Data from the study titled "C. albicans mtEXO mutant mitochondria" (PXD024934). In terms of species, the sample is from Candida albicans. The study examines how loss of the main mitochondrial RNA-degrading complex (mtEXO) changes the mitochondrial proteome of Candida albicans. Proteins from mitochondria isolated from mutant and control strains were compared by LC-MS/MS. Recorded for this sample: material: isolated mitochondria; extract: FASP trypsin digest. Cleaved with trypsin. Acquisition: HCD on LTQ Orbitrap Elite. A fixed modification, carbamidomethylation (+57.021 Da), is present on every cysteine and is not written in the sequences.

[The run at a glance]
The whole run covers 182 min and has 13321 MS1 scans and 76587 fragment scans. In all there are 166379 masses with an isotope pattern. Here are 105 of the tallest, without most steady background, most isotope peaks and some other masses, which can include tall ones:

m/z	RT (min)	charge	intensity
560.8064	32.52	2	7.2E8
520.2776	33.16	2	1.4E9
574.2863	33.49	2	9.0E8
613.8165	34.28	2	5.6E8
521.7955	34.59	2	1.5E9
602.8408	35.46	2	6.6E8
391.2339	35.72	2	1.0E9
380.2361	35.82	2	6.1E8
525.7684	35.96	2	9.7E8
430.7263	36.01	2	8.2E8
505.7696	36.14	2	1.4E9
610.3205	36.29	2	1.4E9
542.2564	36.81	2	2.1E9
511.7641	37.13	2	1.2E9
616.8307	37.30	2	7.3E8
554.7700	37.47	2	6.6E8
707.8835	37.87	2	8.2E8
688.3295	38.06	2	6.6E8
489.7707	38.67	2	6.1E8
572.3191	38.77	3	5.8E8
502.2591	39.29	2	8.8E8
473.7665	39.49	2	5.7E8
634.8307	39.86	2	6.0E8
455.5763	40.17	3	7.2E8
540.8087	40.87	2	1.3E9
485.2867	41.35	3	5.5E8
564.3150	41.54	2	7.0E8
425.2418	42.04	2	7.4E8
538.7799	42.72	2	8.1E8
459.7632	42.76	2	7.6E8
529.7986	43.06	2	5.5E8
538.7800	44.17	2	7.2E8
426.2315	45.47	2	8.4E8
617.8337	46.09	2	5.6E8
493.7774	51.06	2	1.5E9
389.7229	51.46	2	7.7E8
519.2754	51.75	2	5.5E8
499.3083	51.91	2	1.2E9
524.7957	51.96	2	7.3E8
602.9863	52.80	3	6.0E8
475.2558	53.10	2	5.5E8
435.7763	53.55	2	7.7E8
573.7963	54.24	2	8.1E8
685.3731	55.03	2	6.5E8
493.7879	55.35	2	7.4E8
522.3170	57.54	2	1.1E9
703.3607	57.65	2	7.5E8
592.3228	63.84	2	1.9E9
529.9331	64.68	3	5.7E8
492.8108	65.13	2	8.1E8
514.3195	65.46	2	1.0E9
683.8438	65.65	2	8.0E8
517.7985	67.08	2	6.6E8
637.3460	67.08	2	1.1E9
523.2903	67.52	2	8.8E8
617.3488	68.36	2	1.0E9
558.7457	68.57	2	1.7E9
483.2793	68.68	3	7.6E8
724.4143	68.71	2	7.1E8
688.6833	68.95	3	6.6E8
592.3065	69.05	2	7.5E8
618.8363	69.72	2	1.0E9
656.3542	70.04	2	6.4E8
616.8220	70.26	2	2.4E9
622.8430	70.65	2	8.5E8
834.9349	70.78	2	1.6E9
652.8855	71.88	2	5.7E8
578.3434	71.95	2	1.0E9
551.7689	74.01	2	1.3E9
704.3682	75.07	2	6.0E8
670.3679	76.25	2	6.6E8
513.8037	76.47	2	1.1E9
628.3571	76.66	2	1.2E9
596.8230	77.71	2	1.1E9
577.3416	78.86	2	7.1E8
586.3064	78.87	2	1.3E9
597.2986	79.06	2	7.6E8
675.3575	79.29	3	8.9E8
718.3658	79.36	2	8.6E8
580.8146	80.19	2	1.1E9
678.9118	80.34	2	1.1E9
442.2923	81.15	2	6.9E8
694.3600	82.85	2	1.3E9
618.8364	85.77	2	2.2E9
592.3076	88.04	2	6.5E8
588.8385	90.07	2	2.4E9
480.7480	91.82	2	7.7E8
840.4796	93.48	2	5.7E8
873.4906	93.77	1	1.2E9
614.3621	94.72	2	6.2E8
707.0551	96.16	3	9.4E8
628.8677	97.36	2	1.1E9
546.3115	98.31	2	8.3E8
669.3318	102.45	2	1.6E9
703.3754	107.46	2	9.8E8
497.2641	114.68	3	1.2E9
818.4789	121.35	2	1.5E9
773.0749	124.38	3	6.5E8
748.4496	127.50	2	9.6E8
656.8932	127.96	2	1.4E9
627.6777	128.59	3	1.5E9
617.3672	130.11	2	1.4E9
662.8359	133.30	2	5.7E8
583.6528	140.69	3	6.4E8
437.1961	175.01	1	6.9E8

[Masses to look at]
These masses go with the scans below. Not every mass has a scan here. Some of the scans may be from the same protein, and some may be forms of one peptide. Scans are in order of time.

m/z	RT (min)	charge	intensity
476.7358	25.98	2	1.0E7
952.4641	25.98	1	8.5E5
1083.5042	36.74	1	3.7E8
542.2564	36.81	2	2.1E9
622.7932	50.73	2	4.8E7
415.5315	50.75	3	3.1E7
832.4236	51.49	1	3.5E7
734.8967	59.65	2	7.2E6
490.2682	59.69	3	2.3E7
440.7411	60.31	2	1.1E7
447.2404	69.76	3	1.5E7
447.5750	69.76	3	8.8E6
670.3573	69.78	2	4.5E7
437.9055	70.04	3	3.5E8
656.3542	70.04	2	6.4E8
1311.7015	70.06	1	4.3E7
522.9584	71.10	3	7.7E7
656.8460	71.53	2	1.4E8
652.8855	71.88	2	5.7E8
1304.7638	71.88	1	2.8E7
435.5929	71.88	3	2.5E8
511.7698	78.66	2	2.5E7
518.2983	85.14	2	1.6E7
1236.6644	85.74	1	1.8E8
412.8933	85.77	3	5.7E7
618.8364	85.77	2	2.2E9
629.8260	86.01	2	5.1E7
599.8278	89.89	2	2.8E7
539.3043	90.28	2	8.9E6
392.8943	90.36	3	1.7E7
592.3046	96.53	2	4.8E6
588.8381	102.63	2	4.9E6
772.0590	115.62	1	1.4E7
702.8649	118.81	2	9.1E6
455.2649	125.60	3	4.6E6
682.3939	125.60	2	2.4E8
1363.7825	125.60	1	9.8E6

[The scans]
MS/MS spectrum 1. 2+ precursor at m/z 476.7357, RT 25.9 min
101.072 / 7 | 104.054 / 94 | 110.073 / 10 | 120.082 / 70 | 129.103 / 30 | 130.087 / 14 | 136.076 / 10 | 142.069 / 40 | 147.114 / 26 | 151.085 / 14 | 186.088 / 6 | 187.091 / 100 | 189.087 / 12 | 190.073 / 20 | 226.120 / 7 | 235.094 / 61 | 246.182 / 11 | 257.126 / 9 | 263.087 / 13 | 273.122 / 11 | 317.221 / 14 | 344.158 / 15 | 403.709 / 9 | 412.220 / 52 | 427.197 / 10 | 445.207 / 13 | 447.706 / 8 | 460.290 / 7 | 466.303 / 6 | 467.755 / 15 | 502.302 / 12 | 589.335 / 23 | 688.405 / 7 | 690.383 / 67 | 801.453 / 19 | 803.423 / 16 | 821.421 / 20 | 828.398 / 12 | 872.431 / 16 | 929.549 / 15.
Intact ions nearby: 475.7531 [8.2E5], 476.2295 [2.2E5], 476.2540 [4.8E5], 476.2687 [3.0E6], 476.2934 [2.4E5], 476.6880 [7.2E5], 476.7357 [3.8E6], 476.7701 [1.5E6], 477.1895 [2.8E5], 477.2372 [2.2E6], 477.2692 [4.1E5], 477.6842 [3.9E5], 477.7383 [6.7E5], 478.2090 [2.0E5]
Fragment annotation: 101.072 (imm. Q) | 104.054 (imm. M) | 129.103 (y1-H2O) | 130.087 (y1-NH3) | 147.114 (y1) | 186.088 (int GQ) | 189.087 (int TS) | 235.094 (a2) | 246.182 (y2) | 257.126 (int GQA) | 263.087 (b2) | 273.122 (int SGQ) | 317.221 (y3) | 344.158 (int SGQA) | 502.302 (y5) | 589.335 (y6) | 690.383 (y7) | 803.423 (y8-H2O) | 821.421 (y8)
Sequence: MMTSGQAVK
Conf.: 99%
Other contenders: n/a

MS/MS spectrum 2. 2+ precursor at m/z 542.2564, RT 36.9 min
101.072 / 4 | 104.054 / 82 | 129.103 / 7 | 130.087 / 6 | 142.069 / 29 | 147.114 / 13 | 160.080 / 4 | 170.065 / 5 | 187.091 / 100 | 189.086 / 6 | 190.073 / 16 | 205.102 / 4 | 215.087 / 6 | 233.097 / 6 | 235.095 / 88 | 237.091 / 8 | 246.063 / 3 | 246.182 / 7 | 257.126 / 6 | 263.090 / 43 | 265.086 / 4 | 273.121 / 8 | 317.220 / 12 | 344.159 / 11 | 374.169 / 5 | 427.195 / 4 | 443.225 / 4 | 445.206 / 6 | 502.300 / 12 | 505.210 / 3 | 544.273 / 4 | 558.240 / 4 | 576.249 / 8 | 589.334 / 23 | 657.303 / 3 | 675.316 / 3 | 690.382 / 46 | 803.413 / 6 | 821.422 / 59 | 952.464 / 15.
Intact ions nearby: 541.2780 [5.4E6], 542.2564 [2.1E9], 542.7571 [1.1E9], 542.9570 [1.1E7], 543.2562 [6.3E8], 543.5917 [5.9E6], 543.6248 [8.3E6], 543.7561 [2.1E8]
Against scan 1, the neutral mass is about 131.04 Da heavier. The peaks in common include that scan's b2, y1, y2, y3, y5, y6, y7 and y8.
Fragment annotation: 101.072 (imm. Q) | 104.054 (imm. M) | 129.103 (y1-H2O) | 130.087 (y1-NH3) | 147.114 (y1) | 189.086 (int TS) | 205.102 (int MT-CO) | 215.087 (int MT-H2O) | 233.097 (int MT) | 235.095 (a2) | 246.182 (y2) | 257.126 (int GQA) | 263.090 (b2) | 273.121 (int SGQ) | 317.220 (y3) | 344.159 (int SGQA) | 374.169 (int TSGQ) | 502.300 (y5) | 589.334 (y6) | 690.382 (y7) | 803.413 (y8-H2O) | 821.422 (y8) | 952.464 (y9)
Sequence: MMMTSGQAVK
Conf.: 99%
Other contenders: n/a

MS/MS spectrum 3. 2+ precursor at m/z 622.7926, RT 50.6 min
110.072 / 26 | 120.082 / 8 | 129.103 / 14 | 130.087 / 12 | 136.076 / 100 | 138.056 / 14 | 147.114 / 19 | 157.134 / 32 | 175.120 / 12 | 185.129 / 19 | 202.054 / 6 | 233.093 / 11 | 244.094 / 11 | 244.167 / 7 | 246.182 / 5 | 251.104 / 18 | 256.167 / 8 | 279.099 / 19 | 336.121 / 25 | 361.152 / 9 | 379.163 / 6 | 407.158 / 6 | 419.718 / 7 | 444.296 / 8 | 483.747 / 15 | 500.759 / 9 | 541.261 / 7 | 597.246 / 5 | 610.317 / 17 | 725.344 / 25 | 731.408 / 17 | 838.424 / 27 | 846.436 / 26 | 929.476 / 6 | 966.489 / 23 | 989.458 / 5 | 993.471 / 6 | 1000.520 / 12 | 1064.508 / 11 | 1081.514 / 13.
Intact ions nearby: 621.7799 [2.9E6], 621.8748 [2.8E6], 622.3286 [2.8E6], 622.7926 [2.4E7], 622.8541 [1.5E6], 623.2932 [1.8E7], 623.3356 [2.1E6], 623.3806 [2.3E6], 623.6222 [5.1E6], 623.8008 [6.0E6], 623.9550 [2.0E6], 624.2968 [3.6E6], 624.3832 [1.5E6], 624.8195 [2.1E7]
Fragment annotation: 120.082 (imm. F) | 129.103 (y1-H2O) | 130.087 (y1-NH3) | 136.076 (imm. Y) | 147.114 (y1) | 157.134 (int AL-CO) | 185.129 (int AL) | 244.094 (int DGA) | 251.104 (a2) | 279.099 (b2) | 336.121 (b3) | 379.163 (a4) | 407.158 (b4) | 419.718 (y6++) | 483.747 (y8++) | 541.261 (y9++) | 610.317 (y4) | 725.344 (y5) | 838.424 (y6) | 966.489 (y8) | 1081.514 (y9)
Sequence: YDGALDCFRK
Conf.: 99%
Other contenders: n/a

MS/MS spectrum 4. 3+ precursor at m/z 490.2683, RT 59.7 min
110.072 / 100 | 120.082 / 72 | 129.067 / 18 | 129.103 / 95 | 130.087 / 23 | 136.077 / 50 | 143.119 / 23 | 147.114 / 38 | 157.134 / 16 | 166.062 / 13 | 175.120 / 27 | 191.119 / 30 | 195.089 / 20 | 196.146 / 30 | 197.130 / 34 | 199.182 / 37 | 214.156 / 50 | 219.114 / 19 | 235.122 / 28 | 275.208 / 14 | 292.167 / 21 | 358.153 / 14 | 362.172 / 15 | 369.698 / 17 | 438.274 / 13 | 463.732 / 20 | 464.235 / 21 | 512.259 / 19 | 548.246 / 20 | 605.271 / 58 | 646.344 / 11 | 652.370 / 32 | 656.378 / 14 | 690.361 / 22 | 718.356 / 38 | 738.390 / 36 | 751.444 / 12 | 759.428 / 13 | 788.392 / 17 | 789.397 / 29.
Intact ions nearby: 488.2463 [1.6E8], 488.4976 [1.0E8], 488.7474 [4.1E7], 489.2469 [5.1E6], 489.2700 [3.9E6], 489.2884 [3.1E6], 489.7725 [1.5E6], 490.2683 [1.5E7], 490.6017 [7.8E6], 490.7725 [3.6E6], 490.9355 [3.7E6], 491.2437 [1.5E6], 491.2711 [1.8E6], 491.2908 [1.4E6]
Fragment annotation: 120.082 (imm. F) | 129.103 (y1-H2O) | 130.087 (y1-NH3) | 136.077 (imm. Y) | 147.114 (y1) | 275.208 (y2) | 438.274 (y3) | 548.246 (b4) | 605.271 (b5) | 652.370 (y5) | 690.361 (a6) | 718.356 (b6) | 751.444 (y6)
Sequence: REFN[Deamidated]GLVDVYKK
Conf.: 95%
Other contenders: n/a

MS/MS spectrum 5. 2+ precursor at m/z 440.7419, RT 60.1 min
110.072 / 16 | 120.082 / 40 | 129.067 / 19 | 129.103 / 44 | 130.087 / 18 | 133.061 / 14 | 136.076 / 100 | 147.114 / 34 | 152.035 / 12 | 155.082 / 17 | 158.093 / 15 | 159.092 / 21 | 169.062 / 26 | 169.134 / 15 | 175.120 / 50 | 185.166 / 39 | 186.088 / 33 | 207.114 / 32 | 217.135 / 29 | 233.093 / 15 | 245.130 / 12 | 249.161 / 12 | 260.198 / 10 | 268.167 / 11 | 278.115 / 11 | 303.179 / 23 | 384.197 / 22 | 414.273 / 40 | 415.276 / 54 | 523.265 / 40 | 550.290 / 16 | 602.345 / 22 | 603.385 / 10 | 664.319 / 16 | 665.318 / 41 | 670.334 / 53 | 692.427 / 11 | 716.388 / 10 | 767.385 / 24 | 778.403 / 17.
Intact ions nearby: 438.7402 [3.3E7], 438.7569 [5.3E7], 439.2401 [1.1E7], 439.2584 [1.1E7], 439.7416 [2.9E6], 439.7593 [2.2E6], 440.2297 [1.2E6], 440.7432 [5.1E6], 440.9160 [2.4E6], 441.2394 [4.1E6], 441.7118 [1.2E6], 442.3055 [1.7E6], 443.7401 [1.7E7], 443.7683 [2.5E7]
Fragment annotation: 120.082 (imm. F) | 136.076 (imm. Y) | 158.093 (y1-NH3) | 175.120 (y1) | 384.197 (y6++) | 523.265 (y4) | 670.334 (y5) | 767.385 (y6)
Sequence: IPFYNAR
Conf.: 98%
Other contenders: n/a

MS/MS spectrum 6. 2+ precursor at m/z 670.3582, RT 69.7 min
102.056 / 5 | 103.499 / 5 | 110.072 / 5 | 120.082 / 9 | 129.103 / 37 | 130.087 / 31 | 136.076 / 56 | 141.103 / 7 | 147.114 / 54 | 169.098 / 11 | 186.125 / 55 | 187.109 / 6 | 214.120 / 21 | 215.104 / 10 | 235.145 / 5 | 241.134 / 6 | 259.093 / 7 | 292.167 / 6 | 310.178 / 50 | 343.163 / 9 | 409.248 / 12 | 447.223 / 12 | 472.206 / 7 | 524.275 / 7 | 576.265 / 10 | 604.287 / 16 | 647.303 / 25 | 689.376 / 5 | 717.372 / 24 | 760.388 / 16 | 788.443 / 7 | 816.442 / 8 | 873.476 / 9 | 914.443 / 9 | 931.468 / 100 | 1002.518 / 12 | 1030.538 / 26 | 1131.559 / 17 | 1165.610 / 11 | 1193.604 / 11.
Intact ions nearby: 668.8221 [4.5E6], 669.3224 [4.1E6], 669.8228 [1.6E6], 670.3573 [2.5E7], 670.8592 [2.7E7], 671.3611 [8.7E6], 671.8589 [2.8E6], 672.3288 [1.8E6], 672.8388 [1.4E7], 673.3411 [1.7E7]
Fragment annotation: 102.056 (imm. E) | 120.082 (imm. F) | 129.103 (y1-H2O) | 130.087 (y1-NH3) | 136.076 (imm. Y) | 147.114 (y1) | 187.109 (int VD-CO) | 215.104 (int VD) | 292.167 (y2-H2O) | 310.178 (y2) | 409.248 (y3) | 524.275 (y4) | 604.287 (b5) | 689.376 (a6) | 717.372 (b6) | 788.443 (a7) | 816.442 (b7) | 914.443 (b8-NH3) | 931.468 (b8) | 1030.538 (b9) | 1165.610 (a10) | 1193.604 (b10)
Sequence: REFNGLVDVYK
Conf.: 99%
Other contenders: n/a

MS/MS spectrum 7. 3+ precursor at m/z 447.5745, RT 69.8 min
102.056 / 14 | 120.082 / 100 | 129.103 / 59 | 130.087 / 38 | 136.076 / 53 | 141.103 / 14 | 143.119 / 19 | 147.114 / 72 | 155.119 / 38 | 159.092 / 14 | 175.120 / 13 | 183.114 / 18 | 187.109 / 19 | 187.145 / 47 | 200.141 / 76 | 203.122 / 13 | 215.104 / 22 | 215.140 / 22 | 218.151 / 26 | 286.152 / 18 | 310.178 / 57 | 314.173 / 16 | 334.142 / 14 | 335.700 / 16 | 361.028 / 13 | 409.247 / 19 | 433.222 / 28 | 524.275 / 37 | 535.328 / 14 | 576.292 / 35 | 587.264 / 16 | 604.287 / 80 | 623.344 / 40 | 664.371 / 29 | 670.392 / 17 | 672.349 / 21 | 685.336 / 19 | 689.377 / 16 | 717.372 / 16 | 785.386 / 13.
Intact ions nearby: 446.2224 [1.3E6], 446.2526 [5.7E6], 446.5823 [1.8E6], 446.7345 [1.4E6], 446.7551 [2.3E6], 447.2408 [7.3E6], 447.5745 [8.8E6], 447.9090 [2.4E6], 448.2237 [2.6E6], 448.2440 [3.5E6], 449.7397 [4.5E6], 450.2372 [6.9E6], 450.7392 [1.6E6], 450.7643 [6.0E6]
Fragment annotation: 102.056 (imm. E) | 120.082 (imm. F) | 129.103 (y1-H2O) | 130.087 (y1-NH3) | 136.076 (imm. Y) | 147.114 (y1) | 187.109 (int VD-CO) | 215.104 (int VD) | 286.152 (b2) | 310.178 (y2) | 314.173 (int VDV) | 409.247 (y3) | 433.222 (b3) | 524.275 (y4) | 576.292 (a5) | 587.264 (b5-NH3) | 604.287 (b5) | 623.344 (y5) | 689.377 (a6) | 717.372 (b6)
Sequence: REFNGLVDVYK via the M+1 peak
Conf.: 99%
Other contenders: n/a

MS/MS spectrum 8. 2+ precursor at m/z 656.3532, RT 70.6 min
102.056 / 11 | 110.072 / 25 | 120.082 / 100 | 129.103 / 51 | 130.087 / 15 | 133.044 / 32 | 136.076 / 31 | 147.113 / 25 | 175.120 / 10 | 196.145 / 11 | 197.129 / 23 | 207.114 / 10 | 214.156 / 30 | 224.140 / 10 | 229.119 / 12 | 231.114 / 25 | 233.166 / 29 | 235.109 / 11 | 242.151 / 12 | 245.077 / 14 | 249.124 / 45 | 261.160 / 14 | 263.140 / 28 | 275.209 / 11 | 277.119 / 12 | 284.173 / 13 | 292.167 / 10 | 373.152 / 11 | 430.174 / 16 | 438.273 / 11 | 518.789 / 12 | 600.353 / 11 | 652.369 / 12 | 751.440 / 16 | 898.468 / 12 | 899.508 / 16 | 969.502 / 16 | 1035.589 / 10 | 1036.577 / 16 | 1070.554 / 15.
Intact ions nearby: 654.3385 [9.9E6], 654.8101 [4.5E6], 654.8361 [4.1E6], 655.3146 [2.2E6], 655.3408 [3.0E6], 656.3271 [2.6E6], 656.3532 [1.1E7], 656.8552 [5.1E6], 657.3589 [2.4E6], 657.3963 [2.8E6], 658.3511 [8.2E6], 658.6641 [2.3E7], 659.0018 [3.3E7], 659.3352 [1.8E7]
Compared with scan 4, the neutral mass is about 157.09 Da lighter. Shared peaks include scan 4's y1, y2, y3, y5 and y6.
Fragment annotation: 102.056 (a1) | 120.082 (imm. F) | 129.103 (y1-H2O) | 130.087 (y1-NH3) | 136.076 (imm. Y) | 147.113 (y1) | 249.124 (a2) | 263.140 (int VY) | 275.209 (y2) | 277.119 (b2) | 292.167 (int YK) | 373.152 (b3-H2O) | 430.174 (b4-H2O) | 438.273 (y3) | 652.369 (y5) | 751.440 (y6) | 1035.589 (y9)
Sequence: EFNGLVDVYKK
Conf.: 99%
Other contenders: n/a

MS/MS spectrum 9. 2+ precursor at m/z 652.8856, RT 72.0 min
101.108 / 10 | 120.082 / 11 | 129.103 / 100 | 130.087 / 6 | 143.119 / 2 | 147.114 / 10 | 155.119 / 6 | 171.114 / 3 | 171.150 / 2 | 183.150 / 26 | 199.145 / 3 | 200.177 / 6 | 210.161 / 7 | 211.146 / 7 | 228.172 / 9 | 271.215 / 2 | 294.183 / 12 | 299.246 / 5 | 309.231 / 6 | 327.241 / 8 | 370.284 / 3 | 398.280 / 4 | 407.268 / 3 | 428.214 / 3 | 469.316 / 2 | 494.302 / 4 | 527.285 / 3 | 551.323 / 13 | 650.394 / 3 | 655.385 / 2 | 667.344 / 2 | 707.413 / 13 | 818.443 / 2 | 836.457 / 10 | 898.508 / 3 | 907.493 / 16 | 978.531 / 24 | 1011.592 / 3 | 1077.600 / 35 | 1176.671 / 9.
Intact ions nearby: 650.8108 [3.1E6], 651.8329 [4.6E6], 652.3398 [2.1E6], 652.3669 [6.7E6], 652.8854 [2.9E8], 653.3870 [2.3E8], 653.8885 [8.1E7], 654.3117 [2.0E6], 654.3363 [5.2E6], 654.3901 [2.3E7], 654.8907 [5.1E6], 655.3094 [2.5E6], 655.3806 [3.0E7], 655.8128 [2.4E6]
Fragment annotation: 101.108 (a1) | 120.082 (imm. F) | 129.103 (y1-H2O) | 130.087 (y1-NH3) | 143.119 (int VA-CO) | 147.114 (y1) | 171.114 (int VA) | 171.150 (int VV-CO) | 199.145 (int VV) | 200.177 (a2) | 210.161 (b2-H2O) | 211.146 (b2-NH3) | 228.172 (b2) | 294.183 (y2) | 299.246 (a3) | 309.231 (b3-H2O) | 327.241 (b3) | 370.284 (a4) | 398.280 (b4) | 407.268 (y3) | 469.316 (b5) | 494.302 (y4) | 551.323 (y5) | 650.394 (y6) | 655.385 (b7) | 707.413 (y7) | 818.443 (y8-H2O) | 836.457 (y8) | 898.508 (b10) | 907.493 (y9) | 978.531 (y10) | 1011.592 (b11) | 1077.600 (y11) | 1176.671 (y12)
Sequence: KVVAAEGVGSLFK
Conf.: 99%
Other contenders: n/a

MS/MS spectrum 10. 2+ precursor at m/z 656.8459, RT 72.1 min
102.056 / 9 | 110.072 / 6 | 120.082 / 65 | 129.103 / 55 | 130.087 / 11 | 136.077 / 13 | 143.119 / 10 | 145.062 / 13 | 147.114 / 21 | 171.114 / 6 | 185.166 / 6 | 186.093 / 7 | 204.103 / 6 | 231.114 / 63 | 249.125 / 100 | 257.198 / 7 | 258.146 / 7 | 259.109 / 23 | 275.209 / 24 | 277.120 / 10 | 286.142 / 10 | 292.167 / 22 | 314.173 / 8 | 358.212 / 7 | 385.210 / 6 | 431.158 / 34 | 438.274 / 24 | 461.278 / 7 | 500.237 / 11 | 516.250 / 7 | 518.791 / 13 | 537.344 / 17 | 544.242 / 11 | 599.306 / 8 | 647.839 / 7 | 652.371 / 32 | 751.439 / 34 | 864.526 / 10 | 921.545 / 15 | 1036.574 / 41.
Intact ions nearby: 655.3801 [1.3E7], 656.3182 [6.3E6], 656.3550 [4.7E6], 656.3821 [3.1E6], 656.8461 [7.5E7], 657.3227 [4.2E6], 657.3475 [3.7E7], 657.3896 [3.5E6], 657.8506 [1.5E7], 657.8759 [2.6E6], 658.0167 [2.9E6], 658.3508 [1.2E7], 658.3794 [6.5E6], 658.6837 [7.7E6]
Relative to scan 8, the neutral mass is about 0.99 Da heavier. Shared peaks include scan 8's b2, y1, y2, y3, y5 and y6. Shifted by that mass: that scan's y9 to 1036.574.
Fragment annotation: 102.056 (a1) | 120.082 (imm. F) | 129.103 (y1-H2O) | 130.087 (y1-NH3) | 136.077 (imm. Y) | 143.119 (int GL-CO) | 147.114 (y1) | 171.114 (int GL) | 249.125 (a2) | 257.198 (y2-H2O) | 259.109 (b2-H2O) | 275.209 (y2) | 277.120 (b2) | 286.142 (int N[Deamidated]GL) | 292.167 (int YK) | 314.173 (int VDV) | 385.210 (int N[Deamidated]GLV) | 431.158 (b4-H2O) | 438.274 (y3) | 461.278 (y8++) | 518.791 (y9++) | 537.344 (y4) | 544.242 (b5-H2O) | 647.839 (prec-H2O++) | 652.371 (y5) | 751.439 (y6) | 864.526 (y7) | 921.545 (y8) | 1036.574 (y9)
Sequence: EFN[Deamidated]GLVDVYKK
Conf.: 99%
Other contenders: n/a

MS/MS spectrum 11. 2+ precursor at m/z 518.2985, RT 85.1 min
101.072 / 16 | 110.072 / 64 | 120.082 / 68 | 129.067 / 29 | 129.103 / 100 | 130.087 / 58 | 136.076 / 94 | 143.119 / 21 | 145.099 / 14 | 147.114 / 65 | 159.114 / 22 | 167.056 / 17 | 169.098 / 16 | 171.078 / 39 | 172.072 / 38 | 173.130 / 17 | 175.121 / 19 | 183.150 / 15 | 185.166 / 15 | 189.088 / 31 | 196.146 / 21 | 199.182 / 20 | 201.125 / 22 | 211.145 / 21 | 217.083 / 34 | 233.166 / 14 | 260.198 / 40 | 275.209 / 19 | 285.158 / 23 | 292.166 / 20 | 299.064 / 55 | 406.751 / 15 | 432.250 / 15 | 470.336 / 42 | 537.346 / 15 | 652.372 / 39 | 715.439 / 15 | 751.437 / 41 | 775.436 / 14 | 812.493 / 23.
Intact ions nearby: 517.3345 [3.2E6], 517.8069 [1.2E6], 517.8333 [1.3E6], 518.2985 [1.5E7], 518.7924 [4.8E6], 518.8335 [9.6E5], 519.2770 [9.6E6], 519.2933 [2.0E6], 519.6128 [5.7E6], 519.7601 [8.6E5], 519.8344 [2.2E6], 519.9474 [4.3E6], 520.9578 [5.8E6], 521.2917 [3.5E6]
Against scan 8, this peptide measures about 276.11 Da lighter. The peaks in common include that scan's y1, y2, y5 and y6.
Fragment annotation: 129.103 (y1-H2O) | 130.087 (y1-NH3) | 136.076 (imm. Y) | 147.114 (y1) | 172.072 (b2) | 275.209 (y2) | 285.158 (b3) | 537.346 (y4) | 652.372 (y5) | 751.437 (y6)
Sequence: NGLVDVYKK
Conf.: 99%
Other contenders: n/a

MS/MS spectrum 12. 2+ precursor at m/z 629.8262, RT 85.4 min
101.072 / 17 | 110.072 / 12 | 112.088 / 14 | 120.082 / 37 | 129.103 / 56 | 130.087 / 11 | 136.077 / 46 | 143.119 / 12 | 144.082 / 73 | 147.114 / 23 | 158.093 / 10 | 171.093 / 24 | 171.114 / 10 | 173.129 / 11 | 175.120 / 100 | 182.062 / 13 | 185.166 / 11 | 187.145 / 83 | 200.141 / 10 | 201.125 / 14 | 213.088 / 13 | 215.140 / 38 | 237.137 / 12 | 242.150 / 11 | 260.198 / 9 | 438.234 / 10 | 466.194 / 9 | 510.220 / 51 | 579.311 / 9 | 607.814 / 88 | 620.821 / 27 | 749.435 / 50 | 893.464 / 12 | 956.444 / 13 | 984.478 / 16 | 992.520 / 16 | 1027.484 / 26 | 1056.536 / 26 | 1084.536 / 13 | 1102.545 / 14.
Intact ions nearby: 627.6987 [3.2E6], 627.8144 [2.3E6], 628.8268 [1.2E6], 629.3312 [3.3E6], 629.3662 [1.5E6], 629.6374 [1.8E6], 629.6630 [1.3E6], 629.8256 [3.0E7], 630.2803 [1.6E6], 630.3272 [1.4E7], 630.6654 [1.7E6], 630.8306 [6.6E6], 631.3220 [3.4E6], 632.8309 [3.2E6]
Fragment annotation: 112.088 (imm. R-NH3) | 136.077 (imm. Y) | 143.119 (int GI-CO) | 158.093 (y1-NH3) | 171.114 (int GI) | 175.120 (y1) | 187.145 (a2) | 215.140 (b2) | 242.150 (int GIA) | 510.220 (b5) | 620.821 (prec-H2O++) | 749.435 (y7) | 956.444 (y9-NH3) | 1027.484 (y10-NH3) | 1056.536 (a11) | 1084.536 (b11)
Sequence: TLASDGIAGLYR with a sodium ion in place of a proton (+21.982 Da) (unlocalised)
Conf.: 25%
Other contenders: n/a

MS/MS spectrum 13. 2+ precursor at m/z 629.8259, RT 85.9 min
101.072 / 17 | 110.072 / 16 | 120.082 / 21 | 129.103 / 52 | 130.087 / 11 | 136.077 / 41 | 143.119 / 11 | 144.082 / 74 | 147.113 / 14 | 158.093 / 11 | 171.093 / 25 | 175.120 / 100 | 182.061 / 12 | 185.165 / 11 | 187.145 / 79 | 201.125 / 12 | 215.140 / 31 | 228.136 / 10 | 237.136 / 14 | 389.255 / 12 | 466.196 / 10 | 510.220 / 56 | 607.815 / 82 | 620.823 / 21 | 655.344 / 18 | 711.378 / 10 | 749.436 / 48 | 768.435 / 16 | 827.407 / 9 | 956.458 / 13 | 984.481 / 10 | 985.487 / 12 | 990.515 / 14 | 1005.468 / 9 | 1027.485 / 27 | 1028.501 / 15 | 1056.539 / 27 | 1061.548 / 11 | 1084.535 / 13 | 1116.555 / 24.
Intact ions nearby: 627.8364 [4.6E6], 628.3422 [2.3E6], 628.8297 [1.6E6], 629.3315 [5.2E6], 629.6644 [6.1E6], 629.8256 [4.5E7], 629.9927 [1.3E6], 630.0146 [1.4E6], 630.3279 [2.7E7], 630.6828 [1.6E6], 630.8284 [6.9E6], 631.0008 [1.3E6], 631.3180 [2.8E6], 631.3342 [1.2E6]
Fragment annotation: nothing assigned
Sequence: not identified

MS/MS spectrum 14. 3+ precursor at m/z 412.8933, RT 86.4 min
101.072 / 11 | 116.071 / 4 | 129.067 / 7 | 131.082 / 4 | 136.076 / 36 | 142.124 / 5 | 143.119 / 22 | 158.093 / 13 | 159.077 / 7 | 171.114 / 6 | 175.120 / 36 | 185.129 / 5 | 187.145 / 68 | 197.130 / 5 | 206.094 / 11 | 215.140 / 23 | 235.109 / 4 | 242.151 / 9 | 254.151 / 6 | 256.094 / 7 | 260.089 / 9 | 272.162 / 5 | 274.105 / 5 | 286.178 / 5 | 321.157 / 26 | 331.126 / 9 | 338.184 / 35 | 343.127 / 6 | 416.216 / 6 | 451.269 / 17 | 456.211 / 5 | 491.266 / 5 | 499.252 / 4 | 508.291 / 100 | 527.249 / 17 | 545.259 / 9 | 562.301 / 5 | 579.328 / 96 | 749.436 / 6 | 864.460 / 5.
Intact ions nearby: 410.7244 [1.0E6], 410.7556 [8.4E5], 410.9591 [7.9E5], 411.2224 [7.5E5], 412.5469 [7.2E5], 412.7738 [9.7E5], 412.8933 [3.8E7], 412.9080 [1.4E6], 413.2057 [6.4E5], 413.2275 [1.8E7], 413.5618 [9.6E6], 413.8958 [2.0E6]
Fragment annotation: 101.072 (int AG-CO) | 129.067 (int AG) | 131.082 (int AS-CO) | 136.076 (imm. Y) | 143.119 (int GI-CO) | 158.093 (y1-NH3) | 159.077 (int AS) | 171.114 (int GI) | 175.120 (y1) | 185.129 (int LA) | 187.145 (a2) | 197.130 (b2-H2O) | 215.140 (b2) | 242.151 (int GIA) | 254.151 (int LAS-H2O) | 256.094 (int ASD-H2O) | 260.089 (int SDG) | 272.162 (int LAS) | 274.105 (int ASD) | 286.178 (b3) | 321.157 (y2-NH3) | 331.126 (int ASDG) | 338.184 (y2) | 451.269 (y3) | 491.266 (y4-NH3) | 508.291 (y4) | 527.249 (b6-H2O) | 545.259 (b6) | 562.301 (y5-NH3) | 579.328 (y5) | 749.436 (y7) | 864.460 (y8)
Sequence: TLASDGIAGLYR
Conf.: 99%
Other contenders: n/a

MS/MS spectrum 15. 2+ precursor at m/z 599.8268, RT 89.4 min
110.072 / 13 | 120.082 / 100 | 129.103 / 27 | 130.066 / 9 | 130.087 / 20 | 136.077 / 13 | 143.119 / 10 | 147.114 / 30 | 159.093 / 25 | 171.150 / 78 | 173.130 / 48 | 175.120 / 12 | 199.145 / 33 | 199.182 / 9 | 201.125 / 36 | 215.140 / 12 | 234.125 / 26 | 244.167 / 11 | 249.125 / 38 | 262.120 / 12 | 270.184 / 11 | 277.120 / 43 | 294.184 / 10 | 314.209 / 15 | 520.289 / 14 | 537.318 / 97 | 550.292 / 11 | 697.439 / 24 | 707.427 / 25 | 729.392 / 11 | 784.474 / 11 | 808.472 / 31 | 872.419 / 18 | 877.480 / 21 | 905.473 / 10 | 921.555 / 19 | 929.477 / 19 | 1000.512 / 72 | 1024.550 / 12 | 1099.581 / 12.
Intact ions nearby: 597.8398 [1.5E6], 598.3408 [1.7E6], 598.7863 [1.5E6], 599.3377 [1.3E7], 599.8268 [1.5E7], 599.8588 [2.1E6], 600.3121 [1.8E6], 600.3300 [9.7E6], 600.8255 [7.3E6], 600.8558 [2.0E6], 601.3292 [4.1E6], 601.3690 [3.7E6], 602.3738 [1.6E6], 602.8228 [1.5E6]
Fragment annotation: 120.082 (imm. F) | 129.103 (y1-H2O) | 130.087 (y1-NH3) | 147.114 (y1) | 171.150 (a2) | 199.145 (b2) | 270.184 (b3) | 294.184 (y2) | 550.292 (y11++) | 877.480 (a10) | 905.473 (b10) | 929.477 (y9) | 1000.512 (y10) | 1099.581 (y11)
Sequence: VVAAEGVGSLFK with a sodium ion in place of a proton (+21.982 Da) (unlocalised)
Conf.: 40%
Other contenders: n/a

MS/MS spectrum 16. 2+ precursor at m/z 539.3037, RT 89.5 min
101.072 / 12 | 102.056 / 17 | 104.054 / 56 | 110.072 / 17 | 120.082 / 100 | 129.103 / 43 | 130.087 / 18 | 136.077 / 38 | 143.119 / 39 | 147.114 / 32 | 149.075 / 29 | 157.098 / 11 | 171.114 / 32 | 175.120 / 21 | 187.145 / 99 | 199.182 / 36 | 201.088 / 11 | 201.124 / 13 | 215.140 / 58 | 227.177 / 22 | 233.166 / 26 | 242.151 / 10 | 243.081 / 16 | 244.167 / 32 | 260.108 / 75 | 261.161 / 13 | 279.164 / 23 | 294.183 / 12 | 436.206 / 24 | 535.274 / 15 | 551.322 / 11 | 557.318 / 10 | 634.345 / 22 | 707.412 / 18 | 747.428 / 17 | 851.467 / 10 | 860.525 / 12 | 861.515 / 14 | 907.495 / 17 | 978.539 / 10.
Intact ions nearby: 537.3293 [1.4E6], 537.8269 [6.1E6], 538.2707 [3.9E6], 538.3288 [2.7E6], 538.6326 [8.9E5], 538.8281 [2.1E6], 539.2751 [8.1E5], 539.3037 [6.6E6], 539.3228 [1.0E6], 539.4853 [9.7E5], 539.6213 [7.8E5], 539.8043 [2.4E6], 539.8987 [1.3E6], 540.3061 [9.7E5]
Against scan 9, the neutral mass is about 227.16 Da lighter. Shared peaks include scan 9's y1, y2, y5, y7, y9 and y10. Shifted by that mass: scan 9's b4 to 171.114 (b2 here), b5 to 242.151 (b3 here).
Fragment annotation: 102.056 (imm. E) | 120.082 (imm. F) | 129.103 (y1-H2O) | 130.087 (y1-NH3) | 143.119 (a2) | 147.114 (y1) | 171.114 (b2) | 242.151 (b3) | 294.183 (y2) | 551.322 (y5) | 707.412 (y7) | 907.495 (y9) | 978.539 (y10)
Sequence: VAAEGVGSLFK
Conf.: 99%
Other contenders: n/a

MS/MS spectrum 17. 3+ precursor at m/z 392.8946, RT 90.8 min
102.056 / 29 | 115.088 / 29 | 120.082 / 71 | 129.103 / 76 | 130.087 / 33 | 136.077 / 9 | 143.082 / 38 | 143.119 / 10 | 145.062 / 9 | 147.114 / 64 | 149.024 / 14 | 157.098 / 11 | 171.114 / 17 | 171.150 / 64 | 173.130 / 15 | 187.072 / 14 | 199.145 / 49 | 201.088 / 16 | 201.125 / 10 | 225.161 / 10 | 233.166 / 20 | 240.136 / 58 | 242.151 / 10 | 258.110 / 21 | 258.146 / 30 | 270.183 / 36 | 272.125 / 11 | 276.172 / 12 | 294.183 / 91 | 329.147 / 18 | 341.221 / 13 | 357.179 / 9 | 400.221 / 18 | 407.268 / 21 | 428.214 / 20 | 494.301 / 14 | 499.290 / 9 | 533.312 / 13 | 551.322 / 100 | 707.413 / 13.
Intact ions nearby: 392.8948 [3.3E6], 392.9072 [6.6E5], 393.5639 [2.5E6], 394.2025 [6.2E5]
Against scan 16, the neutral mass is about 99.07 Da heavier. Shared peaks include that scan's y1, y2, y5 and y7. Shifted by that mass: scan 16's b2 to 270.183 (b3 here), b3 to 341.221 (b4 here).
Fragment annotation: 102.056 (imm. E) | 115.088 (int AA-CO) | 120.082 (imm. F) | 129.103 (y1-H2O) | 130.087 (y1-NH3) | 143.082 (int AA) | 143.119 (int VA-CO) | 145.062 (int GS) | 147.114 (y1) | 157.098 (int GV) | 171.114 (int VA) | 171.150 (a2) | 173.130 (int SL-CO) | 187.072 (int EG) | 199.145 (b2) | 201.088 (int AE) | 201.125 (int SL) | 240.136 (int GSL-H2O) | 242.151 (int VAA) | 258.110 (int AEG) | 258.146 (int GSL) | 270.183 (b3) | 272.125 (int AAE) | 276.172 (y2-H2O) | 294.183 (y2) | 329.147 (int AAEG) | 341.221 (b4) | 357.179 (int AEGV) | 407.268 (y3) | 494.301 (y4) | 533.312 (y5-H2O) | 551.322 (y5) | 707.413 (y7)
Sequence: VVAAEGVGSLFK
Conf.: 99%
Other contenders: n/a

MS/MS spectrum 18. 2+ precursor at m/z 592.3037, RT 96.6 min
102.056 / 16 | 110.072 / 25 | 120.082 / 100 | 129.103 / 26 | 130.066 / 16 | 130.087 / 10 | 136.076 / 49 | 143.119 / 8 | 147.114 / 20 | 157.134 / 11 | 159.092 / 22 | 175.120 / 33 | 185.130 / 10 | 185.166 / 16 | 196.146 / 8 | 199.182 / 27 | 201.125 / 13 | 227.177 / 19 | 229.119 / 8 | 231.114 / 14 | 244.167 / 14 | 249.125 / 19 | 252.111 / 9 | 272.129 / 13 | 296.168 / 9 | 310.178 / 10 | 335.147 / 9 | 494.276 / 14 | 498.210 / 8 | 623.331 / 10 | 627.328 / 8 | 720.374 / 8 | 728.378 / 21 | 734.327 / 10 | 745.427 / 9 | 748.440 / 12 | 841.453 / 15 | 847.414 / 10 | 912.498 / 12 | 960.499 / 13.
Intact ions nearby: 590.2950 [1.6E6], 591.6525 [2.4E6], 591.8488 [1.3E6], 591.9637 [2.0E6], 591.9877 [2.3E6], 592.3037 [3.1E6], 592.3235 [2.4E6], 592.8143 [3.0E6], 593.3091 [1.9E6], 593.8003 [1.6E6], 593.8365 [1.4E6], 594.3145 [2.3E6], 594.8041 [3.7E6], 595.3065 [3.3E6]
Against scan 8, the neutral mass is about 128.10 Da lighter. Shared peaks include scan 8's y1. Shifted by that mass: that scan's y3 to 310.178 (y2 here), y6 to 623.331 (y5 here).
Fragment annotation: 102.056 (a1) | 120.082 (imm. F) | 129.103 (y1-H2O) | 130.087 (y1-NH3) | 136.076 (imm. Y) | 147.114 (y1) | 249.125 (a2) | 310.178 (y2) | 623.331 (y5)
Sequence: EFNGLVDVYK
Conf.: 90%
Other contenders: n/a

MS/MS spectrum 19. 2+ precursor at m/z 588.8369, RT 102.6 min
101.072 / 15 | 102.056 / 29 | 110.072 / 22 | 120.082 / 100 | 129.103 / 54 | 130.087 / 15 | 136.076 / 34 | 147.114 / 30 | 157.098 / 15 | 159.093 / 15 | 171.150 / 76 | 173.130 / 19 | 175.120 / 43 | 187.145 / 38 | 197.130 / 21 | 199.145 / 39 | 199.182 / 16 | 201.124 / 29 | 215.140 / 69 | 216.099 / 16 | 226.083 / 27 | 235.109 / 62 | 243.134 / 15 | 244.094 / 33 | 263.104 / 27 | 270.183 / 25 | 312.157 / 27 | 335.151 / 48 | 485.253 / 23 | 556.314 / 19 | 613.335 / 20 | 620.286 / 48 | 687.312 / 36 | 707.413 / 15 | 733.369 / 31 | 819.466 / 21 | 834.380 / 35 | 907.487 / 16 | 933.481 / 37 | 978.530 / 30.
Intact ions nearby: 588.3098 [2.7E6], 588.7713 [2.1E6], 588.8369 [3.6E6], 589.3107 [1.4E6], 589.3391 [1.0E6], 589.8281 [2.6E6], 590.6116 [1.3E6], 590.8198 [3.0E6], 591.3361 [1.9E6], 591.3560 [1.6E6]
The same neutral mass as scan 17, at another charge, but 12 min later. Shared peaks include that scan's b2, b3, y1 and y7.
Fragment annotation: 102.056 (imm. E) | 120.082 (imm. F) | 129.103 (y1-H2O) | 130.087 (y1-NH3) | 147.114 (y1) | 171.150 (a2) | 199.145 (b2) | 270.183 (b3) | 707.413 (y7) | 907.487 (y9) | 978.530 (y10)
Sequence: VVAAEGVGSLFK
Conf.: 90%
Other contenders: n/a

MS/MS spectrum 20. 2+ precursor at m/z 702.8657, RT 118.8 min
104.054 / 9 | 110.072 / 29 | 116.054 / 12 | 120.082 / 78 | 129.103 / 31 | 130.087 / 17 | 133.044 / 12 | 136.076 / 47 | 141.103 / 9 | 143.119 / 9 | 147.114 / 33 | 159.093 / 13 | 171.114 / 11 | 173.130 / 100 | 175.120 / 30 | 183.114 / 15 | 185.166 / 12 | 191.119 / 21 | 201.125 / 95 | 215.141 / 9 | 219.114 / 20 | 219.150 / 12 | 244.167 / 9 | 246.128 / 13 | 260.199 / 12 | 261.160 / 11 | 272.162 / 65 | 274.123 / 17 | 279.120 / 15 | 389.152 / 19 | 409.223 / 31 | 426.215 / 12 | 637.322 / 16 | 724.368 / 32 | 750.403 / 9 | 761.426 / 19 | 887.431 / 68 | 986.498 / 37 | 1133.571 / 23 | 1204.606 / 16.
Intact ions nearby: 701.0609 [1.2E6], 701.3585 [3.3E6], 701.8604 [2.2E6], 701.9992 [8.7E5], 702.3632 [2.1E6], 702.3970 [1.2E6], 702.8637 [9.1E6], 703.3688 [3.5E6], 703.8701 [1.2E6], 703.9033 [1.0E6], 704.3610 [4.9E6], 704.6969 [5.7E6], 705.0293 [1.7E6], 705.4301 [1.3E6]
Fragment annotation: 120.082 (imm. F) | 136.076 (imm. Y) | 173.130 (a2) | 175.120 (y1) | 183.114 (b2-H2O) | 191.119 (int AF-CO) | 201.125 (b2) | 219.114 (int AF) | 244.167 (a3) | 272.162 (b3) | 409.223 (y3) | 724.368 (y6) | 887.431 (y7) | 986.498 (y8) | 1133.571 (y9) | 1204.606 (y10)
Sequence: SLAFVYSLDYAR
Conf.: 99%
Other contenders: n/a

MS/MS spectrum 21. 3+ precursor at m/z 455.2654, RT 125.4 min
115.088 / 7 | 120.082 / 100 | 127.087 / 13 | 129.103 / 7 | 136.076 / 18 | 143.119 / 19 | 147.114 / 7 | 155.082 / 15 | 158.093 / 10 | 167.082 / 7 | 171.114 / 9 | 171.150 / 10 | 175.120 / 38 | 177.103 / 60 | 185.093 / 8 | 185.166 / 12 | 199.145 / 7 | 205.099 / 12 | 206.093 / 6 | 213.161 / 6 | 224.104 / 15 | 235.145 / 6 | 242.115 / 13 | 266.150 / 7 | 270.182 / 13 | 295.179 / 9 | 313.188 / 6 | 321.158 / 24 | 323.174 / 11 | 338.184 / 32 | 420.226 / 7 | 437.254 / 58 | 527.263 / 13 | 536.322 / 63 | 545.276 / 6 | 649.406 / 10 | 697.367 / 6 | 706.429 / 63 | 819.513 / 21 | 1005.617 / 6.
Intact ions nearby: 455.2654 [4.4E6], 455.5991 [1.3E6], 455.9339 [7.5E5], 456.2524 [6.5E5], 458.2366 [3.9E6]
Fragment annotation: 120.082 (imm. F) | 127.087 (int GP-CO) | 136.076 (imm. Y) | 143.119 (int IG-CO) | 155.082 (int GP) | 158.093 (y1-NH3) | 167.082 (int PS-H2O) | 171.114 (int IG) | 171.150 (int VV-CO) | 175.120 (y1) | 177.103 (a2) | 185.093 (int PS) | 185.166 (int VI-CO) | 199.145 (int VV) | 205.099 (b2) | 213.161 (int VI) | 224.104 (int GPS-H2O) | 242.115 (int GPS) | 270.182 (int VIG) | 321.158 (y2-NH3) | 338.184 (y2) | 420.226 (y3-NH3) | 437.254 (y3) | 527.263 (b6-H2O) | 536.322 (y4) | 545.276 (b6) | 649.406 (y5) | 697.367 (b8-H2O) | 706.429 (y6) | 819.513 (y7) | 1005.617 (y9)
Sequence: GFGPSVIGIVVYR
Conf.: 99%
Other contenders: n/a

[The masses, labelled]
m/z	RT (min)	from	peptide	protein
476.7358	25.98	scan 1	MMTSGQAVK	PET9
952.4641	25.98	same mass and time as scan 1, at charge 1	MMTSGQAVK	PET9
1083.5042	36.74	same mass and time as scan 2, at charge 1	MMMTSGQAVK	PET9
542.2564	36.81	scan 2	MMMTSGQAVK	PET9
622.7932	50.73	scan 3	YDGALDCFRK	PET9
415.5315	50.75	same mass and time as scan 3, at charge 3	YDGALDCFRK	PET9
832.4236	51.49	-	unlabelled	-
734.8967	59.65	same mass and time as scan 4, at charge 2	REFN[Deamidated]GLVDVYKK	PET9
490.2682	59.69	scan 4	REFN[Deamidated]GLVDVYKK	PET9
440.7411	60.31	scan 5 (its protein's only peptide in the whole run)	IPFYNAR	MEF1 (rests on one peptide)
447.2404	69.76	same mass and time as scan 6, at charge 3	REFNGLVDVYK	PET9
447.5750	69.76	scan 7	REFNGLVDVYK via the M+1 peak	PET9
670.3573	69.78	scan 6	REFNGLVDVYK	PET9
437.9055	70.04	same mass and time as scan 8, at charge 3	EFNGLVDVYKK	PET9
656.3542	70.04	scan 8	EFNGLVDVYKK	PET9
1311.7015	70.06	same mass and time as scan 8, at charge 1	EFNGLVDVYKK	PET9
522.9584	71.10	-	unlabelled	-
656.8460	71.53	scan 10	EFN[Deamidated]GLVDVYKK	PET9
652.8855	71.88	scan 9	KVVAAEGVGSLFK	PET9
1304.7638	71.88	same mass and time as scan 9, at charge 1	KVVAAEGVGSLFK	PET9
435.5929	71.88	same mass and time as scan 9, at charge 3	KVVAAEGVGSLFK	PET9
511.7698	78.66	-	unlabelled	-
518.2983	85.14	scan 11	NGLVDVYKK	PET9
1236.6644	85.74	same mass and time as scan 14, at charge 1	TLASDGIAGLYR	PET9
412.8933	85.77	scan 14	TLASDGIAGLYR	PET9
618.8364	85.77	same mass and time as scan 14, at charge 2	TLASDGIAGLYR	PET9
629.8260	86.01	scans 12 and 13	TLASDGIAGLYR with a sodium ion in place of a proton (+21.982 Da); the site is not settled (only a guess)	PET9, if the peptide is right
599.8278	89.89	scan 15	VVAAEGVGSLFK with a sodium ion in place of a proton (+21.982 Da) (unlocalised) (only a guess)	PET9, if the peptide is right
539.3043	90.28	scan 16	VAAEGVGSLFK	PET9
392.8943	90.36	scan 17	VVAAEGVGSLFK	PET9
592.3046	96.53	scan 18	EFNGLVDVYK	PET9
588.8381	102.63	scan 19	VVAAEGVGSLFK	PET9
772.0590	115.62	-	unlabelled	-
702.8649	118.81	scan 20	SLAFVYSLDYAR	PET9
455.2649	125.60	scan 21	GFGPSVIGIVVYR	PET9
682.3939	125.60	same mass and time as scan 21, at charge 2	GFGPSVIGIVVYR	PET9
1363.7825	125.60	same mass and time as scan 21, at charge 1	GFGPSVIGIVVYR	PET9

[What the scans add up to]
- Scans 1, 2, 3, 4, 6, 7, 8, 9, 10, 11, 14, 16, 17, 18, 19, 20 and 21: 14 peptides of ADP/ATP translocase (PET9, Q5A516). These scans cover residues 124-135, 151-187 and 238-269 of its 301 residues. Scans 12 and 15 may belong here too.